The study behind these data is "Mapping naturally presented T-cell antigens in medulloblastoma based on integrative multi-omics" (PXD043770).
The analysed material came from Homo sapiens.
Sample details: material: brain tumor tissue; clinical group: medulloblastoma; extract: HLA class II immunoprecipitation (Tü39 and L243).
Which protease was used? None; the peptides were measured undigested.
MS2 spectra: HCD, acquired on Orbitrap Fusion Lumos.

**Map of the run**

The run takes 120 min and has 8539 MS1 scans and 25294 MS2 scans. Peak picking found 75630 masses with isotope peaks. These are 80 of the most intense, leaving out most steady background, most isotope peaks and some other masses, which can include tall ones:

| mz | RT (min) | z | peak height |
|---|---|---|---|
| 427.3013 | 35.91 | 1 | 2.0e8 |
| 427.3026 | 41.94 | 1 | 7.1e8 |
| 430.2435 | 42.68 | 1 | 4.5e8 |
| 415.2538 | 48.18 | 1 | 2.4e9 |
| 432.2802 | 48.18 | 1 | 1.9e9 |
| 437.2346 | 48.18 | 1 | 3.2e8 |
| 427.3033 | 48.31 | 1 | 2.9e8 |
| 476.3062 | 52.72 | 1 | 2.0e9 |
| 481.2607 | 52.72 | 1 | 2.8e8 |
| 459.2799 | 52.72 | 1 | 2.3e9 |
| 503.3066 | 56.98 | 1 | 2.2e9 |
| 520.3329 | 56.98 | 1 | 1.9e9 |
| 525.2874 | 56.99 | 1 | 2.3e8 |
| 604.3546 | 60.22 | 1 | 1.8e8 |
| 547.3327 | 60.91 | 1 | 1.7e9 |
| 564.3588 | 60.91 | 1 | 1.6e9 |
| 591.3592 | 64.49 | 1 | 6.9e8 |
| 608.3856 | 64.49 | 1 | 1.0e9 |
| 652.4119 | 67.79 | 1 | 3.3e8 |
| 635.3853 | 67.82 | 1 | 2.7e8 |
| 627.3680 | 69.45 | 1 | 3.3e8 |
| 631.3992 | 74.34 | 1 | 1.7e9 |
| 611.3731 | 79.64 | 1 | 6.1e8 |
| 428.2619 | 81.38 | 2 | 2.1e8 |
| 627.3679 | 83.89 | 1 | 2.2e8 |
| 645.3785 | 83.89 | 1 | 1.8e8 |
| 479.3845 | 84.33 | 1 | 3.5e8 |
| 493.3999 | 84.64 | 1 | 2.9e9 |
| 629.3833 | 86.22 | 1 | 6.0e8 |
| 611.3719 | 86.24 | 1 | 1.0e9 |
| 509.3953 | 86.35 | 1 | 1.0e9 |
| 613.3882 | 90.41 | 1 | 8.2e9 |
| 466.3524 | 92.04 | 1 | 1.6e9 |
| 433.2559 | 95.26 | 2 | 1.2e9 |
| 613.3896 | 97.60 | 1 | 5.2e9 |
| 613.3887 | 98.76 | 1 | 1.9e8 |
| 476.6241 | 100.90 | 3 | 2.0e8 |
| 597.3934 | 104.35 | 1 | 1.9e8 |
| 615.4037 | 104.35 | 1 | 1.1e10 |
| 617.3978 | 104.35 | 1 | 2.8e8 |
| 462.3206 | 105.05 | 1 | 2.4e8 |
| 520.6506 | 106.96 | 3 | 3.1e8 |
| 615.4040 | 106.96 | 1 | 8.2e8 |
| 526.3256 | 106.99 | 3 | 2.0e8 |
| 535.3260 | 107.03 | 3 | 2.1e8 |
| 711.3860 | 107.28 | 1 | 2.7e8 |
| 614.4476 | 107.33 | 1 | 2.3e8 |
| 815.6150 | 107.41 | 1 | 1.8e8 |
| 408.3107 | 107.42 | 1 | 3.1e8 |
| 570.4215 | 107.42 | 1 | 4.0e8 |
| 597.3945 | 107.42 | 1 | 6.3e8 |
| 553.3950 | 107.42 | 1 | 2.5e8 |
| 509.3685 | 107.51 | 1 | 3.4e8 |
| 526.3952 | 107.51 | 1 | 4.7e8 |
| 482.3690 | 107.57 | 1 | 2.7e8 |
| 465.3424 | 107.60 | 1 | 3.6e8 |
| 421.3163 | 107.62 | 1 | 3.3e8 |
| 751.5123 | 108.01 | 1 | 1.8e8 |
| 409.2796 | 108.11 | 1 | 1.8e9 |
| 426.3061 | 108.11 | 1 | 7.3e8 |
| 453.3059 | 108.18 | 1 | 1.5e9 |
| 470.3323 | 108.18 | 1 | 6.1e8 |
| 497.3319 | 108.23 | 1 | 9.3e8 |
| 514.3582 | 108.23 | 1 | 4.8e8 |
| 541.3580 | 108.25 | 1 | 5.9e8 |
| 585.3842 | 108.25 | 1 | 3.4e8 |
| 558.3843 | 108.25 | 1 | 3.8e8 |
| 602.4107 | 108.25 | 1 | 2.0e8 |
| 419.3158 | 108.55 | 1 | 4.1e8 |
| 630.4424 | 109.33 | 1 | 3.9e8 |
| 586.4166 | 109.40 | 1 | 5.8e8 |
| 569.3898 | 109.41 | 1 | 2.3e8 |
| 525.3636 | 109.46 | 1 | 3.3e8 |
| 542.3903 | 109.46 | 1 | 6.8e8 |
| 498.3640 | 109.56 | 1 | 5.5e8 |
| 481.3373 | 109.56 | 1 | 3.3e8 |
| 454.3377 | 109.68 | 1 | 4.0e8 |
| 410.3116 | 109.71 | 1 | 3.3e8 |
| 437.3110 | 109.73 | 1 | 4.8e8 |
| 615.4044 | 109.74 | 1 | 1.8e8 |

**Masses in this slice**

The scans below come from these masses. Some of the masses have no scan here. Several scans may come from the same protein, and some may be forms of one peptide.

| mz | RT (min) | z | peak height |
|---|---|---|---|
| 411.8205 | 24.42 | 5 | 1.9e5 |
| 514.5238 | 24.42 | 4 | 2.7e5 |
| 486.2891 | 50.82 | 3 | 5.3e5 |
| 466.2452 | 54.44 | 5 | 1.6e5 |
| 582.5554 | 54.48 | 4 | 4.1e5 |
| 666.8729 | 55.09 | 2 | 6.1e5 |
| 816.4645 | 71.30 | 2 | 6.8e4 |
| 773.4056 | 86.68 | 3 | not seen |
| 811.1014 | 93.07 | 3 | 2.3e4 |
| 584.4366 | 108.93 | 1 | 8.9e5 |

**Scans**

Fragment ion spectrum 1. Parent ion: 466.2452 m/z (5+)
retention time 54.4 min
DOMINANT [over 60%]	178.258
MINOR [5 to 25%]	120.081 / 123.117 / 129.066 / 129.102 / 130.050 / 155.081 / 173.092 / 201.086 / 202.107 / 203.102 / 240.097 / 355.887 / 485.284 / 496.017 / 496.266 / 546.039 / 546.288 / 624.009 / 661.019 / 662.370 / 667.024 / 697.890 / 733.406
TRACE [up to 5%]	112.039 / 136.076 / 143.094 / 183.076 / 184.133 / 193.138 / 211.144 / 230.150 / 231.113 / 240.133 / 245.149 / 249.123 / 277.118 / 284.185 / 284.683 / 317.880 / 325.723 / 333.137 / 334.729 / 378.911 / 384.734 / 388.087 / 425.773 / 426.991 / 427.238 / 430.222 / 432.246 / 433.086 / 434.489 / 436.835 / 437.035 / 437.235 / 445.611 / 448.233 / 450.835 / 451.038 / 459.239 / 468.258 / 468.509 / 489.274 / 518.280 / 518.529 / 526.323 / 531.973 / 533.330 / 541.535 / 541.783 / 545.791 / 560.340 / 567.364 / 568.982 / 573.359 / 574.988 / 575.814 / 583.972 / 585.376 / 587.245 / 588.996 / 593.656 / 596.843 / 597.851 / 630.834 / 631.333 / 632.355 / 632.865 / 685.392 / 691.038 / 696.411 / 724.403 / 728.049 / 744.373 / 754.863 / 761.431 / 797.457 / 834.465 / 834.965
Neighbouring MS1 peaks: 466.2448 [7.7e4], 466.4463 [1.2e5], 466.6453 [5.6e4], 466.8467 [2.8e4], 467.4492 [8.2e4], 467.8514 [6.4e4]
Peak labels:
- y2, 203.102
- y4, 432.246
- y5, 560.340
- y9^2, 533.330
- y9^3, 355.887
- y10^2, 597.851
- y11^2, 662.370
- y12^2, 697.890
- y13^2, 733.406
- y13^3, 489.274
- y14^2, 797.457
- y14^3, 531.973
- y15^3, 574.988
- y16^3, 624.009
- y17^3, 667.024
- b1, 130.050
- y13-H2O^2, 724.403
- b2-H2O, 240.097
- b5-H2O, 587.245
- immonium F, 120.081
Suggested sequence: [Acetyl]-SQAEFEKAAEEVRHLKTKPS
Estimated confidence: 0.99

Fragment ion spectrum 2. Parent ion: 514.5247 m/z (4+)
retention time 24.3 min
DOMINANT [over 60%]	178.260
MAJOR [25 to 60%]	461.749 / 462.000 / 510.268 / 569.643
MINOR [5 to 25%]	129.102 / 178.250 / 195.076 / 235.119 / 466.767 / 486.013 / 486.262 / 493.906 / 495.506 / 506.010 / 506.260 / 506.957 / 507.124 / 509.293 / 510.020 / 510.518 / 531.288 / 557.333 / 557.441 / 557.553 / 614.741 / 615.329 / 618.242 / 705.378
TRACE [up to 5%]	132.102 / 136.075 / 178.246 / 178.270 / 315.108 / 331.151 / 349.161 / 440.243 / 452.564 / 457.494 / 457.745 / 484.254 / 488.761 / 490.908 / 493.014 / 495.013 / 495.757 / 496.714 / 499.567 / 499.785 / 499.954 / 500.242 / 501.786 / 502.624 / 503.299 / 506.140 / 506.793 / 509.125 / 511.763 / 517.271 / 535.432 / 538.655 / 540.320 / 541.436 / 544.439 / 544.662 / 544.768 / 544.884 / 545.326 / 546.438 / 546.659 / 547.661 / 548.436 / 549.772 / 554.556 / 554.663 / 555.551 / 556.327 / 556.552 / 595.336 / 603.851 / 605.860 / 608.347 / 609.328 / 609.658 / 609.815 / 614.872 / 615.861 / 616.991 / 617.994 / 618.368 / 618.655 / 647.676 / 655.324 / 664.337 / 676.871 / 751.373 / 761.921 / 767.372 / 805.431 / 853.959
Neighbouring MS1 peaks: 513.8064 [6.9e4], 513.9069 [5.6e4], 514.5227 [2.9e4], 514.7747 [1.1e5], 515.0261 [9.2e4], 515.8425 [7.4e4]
Peak labels:
- y8^2, 466.767
- y9^2, 531.288
- y10^2, 595.336
- y11^2, 676.871
- y12^2, 705.378
- y13^2, 761.921
- y14^2, 805.431
- y16^3, 615.329
- y16^4, 461.749
- y17^3, 647.676
- y17^4, 486.013
- b3, 349.161
- b15^2, 853.959
- b15^3, 569.643
- b2-NH3, 195.076
- b3-H2O, 331.151
- b11-H2O^2, 609.815
- parent-H2O^4, 510.020
- parent-NH3^4, 510.268
- immonium Y, 136.075
- y16^4+i, 462.000
- y17^4+i, 486.262
- parent-NH3^4+i, 510.518
Suggested sequence: NPHPSLGYKEIRKGESRS
Estimated confidence: 0.99

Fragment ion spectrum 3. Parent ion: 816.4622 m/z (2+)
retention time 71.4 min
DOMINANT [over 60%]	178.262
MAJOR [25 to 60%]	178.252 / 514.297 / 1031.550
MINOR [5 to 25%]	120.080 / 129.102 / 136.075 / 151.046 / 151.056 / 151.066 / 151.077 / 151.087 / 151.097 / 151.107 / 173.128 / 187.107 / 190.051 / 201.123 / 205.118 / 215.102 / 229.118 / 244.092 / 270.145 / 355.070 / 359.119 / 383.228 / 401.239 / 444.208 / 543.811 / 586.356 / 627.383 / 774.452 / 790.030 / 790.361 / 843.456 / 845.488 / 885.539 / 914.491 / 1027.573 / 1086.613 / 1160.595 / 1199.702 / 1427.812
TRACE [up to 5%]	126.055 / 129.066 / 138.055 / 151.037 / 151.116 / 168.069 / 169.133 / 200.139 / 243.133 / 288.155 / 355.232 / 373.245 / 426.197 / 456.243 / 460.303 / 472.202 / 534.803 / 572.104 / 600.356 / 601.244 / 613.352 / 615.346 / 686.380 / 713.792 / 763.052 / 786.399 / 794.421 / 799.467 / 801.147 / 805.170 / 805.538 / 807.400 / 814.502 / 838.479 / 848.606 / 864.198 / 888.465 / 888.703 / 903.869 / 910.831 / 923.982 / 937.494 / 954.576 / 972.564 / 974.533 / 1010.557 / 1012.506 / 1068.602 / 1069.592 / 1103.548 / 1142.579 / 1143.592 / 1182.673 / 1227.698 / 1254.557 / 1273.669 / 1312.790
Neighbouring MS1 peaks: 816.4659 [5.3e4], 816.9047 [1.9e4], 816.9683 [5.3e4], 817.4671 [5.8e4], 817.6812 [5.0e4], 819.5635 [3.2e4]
Peak labels:
- y2, 205.118
- b2, 201.123
- b3, 288.155
- b4, 401.239
- b8, 814.502
- b9, 885.539
- b10, 972.564
- b11, 1086.613
- b11^2, 543.811
- b12, 1199.702
- b12^2, 600.356
- b13, 1312.790
- b14, 1427.812
- y2-H2O, 187.107
- b3-H2O, 270.145
- b4-H2O, 383.228
- b11-H2O, 1068.602
- b11-NH3, 1069.592
- b11-H2O^2, 534.803
- b12-NH3, 1182.673
- a2, 173.128
- a4, 373.245
- NIID internal, 456.243
Suggested sequence: LSSILAKTASNIIDVS
Estimated confidence: 0.99

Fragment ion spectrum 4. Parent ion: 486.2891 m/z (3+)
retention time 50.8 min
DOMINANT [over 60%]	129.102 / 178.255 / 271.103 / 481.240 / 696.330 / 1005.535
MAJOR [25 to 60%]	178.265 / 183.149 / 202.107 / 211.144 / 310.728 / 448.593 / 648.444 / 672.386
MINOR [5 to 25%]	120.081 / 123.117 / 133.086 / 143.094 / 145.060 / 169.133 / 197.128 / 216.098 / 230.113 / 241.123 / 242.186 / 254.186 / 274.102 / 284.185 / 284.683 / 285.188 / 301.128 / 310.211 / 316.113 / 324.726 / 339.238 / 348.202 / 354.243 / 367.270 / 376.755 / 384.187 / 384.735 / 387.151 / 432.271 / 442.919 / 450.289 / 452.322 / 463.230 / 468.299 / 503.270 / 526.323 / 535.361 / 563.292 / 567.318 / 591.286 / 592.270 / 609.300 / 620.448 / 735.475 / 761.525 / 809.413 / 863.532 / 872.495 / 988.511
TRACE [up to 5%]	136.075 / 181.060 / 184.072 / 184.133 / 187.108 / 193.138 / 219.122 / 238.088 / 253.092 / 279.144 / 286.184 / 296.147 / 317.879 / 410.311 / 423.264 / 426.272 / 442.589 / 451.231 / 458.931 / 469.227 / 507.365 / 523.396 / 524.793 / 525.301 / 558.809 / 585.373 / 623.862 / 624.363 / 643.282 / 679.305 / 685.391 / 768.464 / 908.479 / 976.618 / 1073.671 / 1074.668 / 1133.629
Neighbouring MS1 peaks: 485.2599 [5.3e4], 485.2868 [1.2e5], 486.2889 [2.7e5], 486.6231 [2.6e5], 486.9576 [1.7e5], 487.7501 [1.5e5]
Peak labels:
- y2, 271.103
- y3, 384.187
- y4, 481.240
- y4^2, 241.123
- y5, 609.300
- y6, 696.330
- y7, 809.413
- y8, 908.479
- y9, 1005.535
- y9^2, 503.270
- y10, 1133.629
- y10^2, 567.318
- y11^2, 623.862
- y12^2, 672.386
- y12^3, 448.593
- b2, 211.144
- b4, 452.322
- b6, 648.444
- b6^2, 324.726
- b7, 761.525
- b9, 976.618
- b10, 1073.671
- y2-H2O, 253.092
- y4-H2O, 463.230
- y5-H2O, 591.286
- y5-NH3, 592.270
- y5-H2O^2, 296.147
- y6-NH3, 679.305
- y9-NH3, 988.511
- y10-NH3^2, 558.809
- a2, 183.149
- a6, 620.448
- PV-CO internal, 169.133
- PV internal, 197.128
- SQ internal, 216.098
- LK internal, 242.186
- PVI internal, 310.211
- PLK internal, 339.238
- PIH internal, 348.202
- PVISQ internal, 525.301
- PLKPV internal, 535.361
- y11^2+i, 624.363
- b10+i, 1074.668
Suggested sequence: LPLKPVISQPIHD
Estimated confidence: 0.99

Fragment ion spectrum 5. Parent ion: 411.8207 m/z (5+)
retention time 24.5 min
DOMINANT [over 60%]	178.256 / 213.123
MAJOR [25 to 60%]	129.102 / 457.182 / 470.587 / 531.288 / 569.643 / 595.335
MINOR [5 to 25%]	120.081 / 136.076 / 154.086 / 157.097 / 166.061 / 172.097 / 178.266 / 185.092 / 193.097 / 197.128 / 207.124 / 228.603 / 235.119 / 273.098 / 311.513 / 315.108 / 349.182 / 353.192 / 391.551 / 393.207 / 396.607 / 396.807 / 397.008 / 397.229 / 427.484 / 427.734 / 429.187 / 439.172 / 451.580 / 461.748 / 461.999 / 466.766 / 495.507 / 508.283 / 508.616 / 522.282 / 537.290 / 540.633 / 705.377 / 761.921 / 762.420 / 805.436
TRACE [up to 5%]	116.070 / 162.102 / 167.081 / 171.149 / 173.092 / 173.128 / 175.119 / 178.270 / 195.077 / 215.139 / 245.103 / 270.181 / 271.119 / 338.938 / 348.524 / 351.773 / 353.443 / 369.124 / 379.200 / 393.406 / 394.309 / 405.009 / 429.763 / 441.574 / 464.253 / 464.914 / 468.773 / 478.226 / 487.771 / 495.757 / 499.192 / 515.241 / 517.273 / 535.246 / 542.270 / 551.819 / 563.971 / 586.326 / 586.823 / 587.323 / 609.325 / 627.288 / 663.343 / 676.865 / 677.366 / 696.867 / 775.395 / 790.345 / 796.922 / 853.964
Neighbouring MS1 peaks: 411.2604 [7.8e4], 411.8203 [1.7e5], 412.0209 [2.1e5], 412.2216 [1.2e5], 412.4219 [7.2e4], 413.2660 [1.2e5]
Same neutral mass as scan 2, at another charge and at about the same time. Recurring here: scan 2's b15^3, y8^2, y9^2, y10^2, y11^2, y12^2, y13^2 and y14^2.
Peak labels:
- y3, 349.182
- y4, 478.226
- y5, 535.246
- y6, 663.343
- y8^2, 466.766
- y8^3, 311.513
- y9^2, 531.288
- y10^2, 595.335
- y10^3, 397.229
- y11^2, 676.865
- y11^3, 451.580
- y12^2, 705.377
- y12^3, 470.587
- y13^2, 761.921
- y13^3, 508.283
- y14^2, 805.436
- y14^3, 537.290
- b12^2, 696.867
- b12^3, 464.914
- b15^3, 569.643
- y9-H2O^2, 522.282
- y10-H2O^2, 586.326
- y10-NH3^2, 586.823
- y14-NH3^2, 796.922
- b2-NH3, 195.077
- b4-NH3, 429.187
- b5-H2O, 515.241
- immonium Y, 136.076
- y13^3+i, 508.616
- y11^2+i, 677.366
- y13^2+i, 762.420
Suggested sequence: NPHPSLGYKEIRKGESRS
Estimated confidence: 0.99

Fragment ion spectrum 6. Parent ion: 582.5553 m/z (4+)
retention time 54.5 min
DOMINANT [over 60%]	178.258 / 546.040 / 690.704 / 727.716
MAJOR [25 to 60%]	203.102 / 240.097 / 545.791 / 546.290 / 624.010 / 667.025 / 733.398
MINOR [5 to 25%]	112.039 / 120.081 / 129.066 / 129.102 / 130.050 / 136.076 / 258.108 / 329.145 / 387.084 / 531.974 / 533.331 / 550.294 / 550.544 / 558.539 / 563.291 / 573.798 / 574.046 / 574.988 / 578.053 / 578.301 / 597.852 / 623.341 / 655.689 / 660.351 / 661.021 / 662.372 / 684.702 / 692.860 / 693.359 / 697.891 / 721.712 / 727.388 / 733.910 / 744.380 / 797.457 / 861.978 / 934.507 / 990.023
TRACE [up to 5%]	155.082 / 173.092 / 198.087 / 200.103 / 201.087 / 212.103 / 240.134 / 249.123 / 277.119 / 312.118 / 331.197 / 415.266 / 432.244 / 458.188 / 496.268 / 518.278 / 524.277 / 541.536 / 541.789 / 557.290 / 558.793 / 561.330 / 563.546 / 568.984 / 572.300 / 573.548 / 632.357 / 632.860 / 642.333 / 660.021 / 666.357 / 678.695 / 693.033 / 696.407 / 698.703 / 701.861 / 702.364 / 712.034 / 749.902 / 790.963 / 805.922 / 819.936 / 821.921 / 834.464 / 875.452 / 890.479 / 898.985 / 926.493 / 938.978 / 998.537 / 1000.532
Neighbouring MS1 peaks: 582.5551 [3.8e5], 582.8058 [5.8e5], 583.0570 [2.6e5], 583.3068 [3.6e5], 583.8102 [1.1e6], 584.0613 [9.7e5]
Same neutral mass as scan 1, at another charge and at about the same time. The peaks in common include that scan's y10^2, y11^2, y12^2, y14^2, y14^3, y15^3, y16^3 and y17^3.
Peak labels:
- y2, 203.102
- y3, 331.197
- y4, 432.244
- y9^2, 533.331
- y10^2, 597.852
- y11^2, 662.372
- y12^2, 697.891
- y14^2, 797.457
- y14^3, 531.974
- y15^2, 861.978
- y15^3, 574.988
- y16^3, 624.010
- y17^3, 667.025
- y18^3, 690.704
- y18^4, 518.278
- y19^4, 550.294
- b1, 130.050
- b2, 258.108
- b3, 329.145
- b4, 458.188
- b2-H2O, 240.097
- b3-NH3, 312.118
- parent-H2O^4, 578.053
- parent-NH3^4, 578.301
- immonium F, 120.081
- y19^4+i, 550.544
Suggested sequence: [Acetyl]-SQAEFEKAAEEVRHLKTKPS
Estimated confidence: 0.99

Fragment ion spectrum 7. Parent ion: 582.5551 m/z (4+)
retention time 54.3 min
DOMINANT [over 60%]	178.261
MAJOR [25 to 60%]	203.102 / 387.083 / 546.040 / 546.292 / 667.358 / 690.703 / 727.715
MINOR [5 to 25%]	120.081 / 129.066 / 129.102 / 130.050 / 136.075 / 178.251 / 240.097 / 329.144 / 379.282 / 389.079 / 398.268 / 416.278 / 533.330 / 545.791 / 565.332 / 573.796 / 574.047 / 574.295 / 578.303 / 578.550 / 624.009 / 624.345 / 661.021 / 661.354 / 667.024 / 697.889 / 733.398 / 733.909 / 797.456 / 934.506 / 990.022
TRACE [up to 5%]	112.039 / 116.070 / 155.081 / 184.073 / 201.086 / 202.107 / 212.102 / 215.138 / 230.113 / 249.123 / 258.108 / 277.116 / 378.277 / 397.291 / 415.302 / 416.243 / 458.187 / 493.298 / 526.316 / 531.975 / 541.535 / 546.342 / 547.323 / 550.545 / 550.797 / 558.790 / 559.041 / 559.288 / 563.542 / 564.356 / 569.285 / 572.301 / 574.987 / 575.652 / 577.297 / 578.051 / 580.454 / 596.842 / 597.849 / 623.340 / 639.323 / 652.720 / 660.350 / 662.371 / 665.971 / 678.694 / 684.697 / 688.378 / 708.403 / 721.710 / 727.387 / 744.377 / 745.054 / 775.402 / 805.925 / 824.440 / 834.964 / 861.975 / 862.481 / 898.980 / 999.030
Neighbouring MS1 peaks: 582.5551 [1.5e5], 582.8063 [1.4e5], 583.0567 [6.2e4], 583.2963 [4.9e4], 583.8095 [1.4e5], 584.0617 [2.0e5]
The same precursor as scan 6 and at about the same time. The peaks in common include scan 6's y12^2, y14^2, y14^3, y15^2, y15^3, y16^3, y17^3 and y18^3.
Peak labels:
- y2, 203.102
- y9^2, 533.330
- y10^2, 597.849
- y11^2, 662.371
- y12^2, 697.889
- y14^2, 797.456
- y14^3, 531.975
- y15^2, 861.975
- y15^3, 574.987
- y16^3, 624.009
- y17^3, 667.024
- y18^3, 690.703
- b1, 130.050
- b2, 258.108
- b3, 329.144
- b4, 458.187
- b2-H2O, 240.097
- a2, 230.113
- parent-H2O^4, 578.051
- immonium F, 120.081
- y16^3+i, 624.345
- y17^3+i, 667.358
- y15^2+i, 862.481
Suggested sequence: [Acetyl]-SQAEFEKAAEEVRHLKTKPS
Estimated confidence: 0.99

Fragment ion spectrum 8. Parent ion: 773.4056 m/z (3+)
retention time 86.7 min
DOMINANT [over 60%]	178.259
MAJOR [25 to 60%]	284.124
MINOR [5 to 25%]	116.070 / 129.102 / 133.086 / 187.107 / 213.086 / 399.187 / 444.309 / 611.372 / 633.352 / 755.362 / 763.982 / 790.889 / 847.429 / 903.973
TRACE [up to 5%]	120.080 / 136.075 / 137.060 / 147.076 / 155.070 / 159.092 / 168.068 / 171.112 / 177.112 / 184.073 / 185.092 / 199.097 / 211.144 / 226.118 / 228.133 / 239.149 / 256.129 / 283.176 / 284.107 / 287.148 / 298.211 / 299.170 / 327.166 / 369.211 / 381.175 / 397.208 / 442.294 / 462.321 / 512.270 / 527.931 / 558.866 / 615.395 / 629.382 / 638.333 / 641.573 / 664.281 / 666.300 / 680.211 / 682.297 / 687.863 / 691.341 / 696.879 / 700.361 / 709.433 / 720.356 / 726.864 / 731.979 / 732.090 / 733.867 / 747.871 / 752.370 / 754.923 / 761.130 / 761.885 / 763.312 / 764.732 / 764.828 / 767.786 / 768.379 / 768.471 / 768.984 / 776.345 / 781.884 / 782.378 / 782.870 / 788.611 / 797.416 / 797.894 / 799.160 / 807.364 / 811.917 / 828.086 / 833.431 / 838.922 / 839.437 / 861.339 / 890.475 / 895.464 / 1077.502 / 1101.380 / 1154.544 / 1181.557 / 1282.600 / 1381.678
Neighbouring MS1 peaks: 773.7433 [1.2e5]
Peak labels:
- y1, 116.070
- y2, 187.107
- y4, 399.187
- y5, 512.270
- b3, 256.129
- b4, 327.166
- b11, 1154.544
- b12, 1282.600
- b13, 1381.678
- b13^2, 691.341
- b14^2, 755.362
- b15^2, 790.889
- b16^2, 847.429
- b17^2, 903.973
- y3-H2O, 284.124
- y4-H2O, 381.175
- b15-H2O^2, 781.884
- b15-NH3^2, 782.378
- b16-NH3^2, 838.922
- b17-NH3^2, 895.464
- a2, 171.112
- a3, 228.133
- a4, 299.170
- PGA internal, 226.118
- ALL internal, 298.211
- LPDA internal, 397.208
- immonium W, 159.092
Suggested sequence: TPGAPTEKDWAQVQALLLPDAP
Estimated confidence: 0.99

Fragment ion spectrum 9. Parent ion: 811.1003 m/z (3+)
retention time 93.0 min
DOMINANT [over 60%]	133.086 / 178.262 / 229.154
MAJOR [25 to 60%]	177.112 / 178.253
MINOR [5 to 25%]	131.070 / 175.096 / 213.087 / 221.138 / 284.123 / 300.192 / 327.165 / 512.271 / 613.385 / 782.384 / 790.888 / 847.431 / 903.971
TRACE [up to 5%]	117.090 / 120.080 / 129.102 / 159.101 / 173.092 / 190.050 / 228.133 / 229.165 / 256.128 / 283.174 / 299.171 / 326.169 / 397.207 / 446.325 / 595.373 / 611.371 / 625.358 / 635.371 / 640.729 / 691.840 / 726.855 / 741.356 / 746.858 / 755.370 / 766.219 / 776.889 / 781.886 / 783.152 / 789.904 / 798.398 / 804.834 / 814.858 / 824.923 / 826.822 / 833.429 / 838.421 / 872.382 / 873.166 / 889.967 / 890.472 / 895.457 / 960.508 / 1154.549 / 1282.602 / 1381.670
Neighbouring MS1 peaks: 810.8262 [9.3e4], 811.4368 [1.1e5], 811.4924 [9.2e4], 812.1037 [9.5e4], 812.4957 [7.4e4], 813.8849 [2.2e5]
Compared with scan 8, the neutral mass is about 113.08 Da heavier. The peaks in common include scan 8's b4, b11, b12, b13, b14^2, b15^2, b16^2 and b17^2. Shifted by that mass: that scan's y1 to 229.154 (y2 here), y2 to 300.192 (y3 here), y4 to 512.271 (y5 here), y5 to 625.358 (y6 here).
Peak labels:
- y2, 229.154
- y3, 300.192
- y5, 512.271
- y6, 625.358
- b3, 256.128
- b4, 327.165
- b11, 1154.549
- b12, 1282.602
- b13, 1381.670
- b14^2, 755.370
- b15^2, 790.888
- b16^2, 847.431
- b17^2, 903.971
- b18^2, 960.508
- y4-H2O, 397.207
- b14-NH3^2, 746.858
- b15-H2O^2, 781.886
- b16-H2O^2, 838.421
- b17-NH3^2, 895.457
- a3, 228.133
- a4, 299.171
- PDA internal, 284.123
- LPD internal, 326.169
Suggested sequence: TPGAPTEKDWAQVQALLLPDAPL
Estimated confidence: 0.99

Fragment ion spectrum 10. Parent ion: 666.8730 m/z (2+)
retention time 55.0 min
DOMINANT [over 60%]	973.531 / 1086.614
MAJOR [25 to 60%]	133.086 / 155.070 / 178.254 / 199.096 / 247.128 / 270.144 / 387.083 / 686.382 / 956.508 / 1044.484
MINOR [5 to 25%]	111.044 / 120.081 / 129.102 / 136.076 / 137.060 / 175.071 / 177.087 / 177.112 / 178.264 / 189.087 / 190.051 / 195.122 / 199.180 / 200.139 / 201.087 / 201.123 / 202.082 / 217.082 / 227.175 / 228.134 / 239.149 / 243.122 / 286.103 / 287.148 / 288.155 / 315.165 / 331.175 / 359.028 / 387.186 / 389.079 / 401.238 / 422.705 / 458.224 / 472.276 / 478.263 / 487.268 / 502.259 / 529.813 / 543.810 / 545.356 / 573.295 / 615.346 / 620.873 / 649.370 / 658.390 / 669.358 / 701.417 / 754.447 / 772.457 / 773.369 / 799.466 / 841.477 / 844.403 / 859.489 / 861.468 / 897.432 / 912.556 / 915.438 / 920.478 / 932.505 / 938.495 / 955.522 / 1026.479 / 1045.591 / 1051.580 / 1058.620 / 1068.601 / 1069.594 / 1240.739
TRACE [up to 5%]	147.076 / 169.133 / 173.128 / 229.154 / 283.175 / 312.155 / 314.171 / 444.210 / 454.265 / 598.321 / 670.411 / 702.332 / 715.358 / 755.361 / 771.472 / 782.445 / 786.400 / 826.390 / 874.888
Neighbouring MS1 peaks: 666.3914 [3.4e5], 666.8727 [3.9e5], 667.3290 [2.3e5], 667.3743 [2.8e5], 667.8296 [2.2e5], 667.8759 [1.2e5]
Peak labels:
- y2, 247.128
- y8, 861.468
- y9, 932.505
- y10, 1045.591
- b2, 175.071
- b3, 288.155
- b4, 401.238
- b5, 472.276
- b7, 701.417
- b8, 772.457
- b9, 859.489
- b10, 973.531
- b10^2, 487.268
- b11, 1086.614
- b11^2, 543.810
- y7-H2O, 715.358
- b3-H2O, 270.144
- b5-H2O, 454.265
- b8-H2O, 754.447
- b9-H2O, 841.477
- b10-H2O, 955.522
- b10-NH3, 956.508
- b10-H2O^2, 478.263
- b11-H2O, 1068.601
- b11-NH3, 1069.594
- a2, 147.076
- a11, 1058.620
- SNI internal, 315.165
Suggested sequence: SSILAKTASNIID
Estimated confidence: 0.99

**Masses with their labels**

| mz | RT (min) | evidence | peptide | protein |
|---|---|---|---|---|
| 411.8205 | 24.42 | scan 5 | NPHPSLGYKEIRKGESRS | CHGA |
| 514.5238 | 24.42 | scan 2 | NPHPSLGYKEIRKGESRS | CHGA |
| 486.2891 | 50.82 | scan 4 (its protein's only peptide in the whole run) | LPLKPVISQPIHD | NFKB2 (rests on one peptide) |
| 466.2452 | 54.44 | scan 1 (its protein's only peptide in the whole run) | [Acetyl]-SQAEFEKAAEEVRHLKTKPS | DBI (rests on one peptide) |
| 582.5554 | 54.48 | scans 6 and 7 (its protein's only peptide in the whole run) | [Acetyl]-SQAEFEKAAEEVRHLKTKPS | DBI (rests on one peptide) |
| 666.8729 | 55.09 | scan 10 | SSILAKTASNIID | LAMTOR1 |
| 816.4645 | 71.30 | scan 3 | LSSILAKTASNIIDVS | LAMTOR1 |
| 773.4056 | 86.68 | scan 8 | TPGAPTEKDWAQVQALLLPDAP | IRGQ |
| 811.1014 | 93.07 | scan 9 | TPGAPTEKDWAQVQALLLPDAPL | IRGQ |
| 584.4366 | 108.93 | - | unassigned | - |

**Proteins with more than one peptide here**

- Scans 3 and 10: 2 peptides of Ragulator complex protein LAMTOR1 (LAMTOR1, Q6IAA8). These scans cover residues 54-69 of its 161 residues.
- Scans 8 and 9: 2 peptides of Immunity-related GTPase family Q protein (IRGQ, Q8WZA9). These scans cover residues 304-326 of its 623 residues.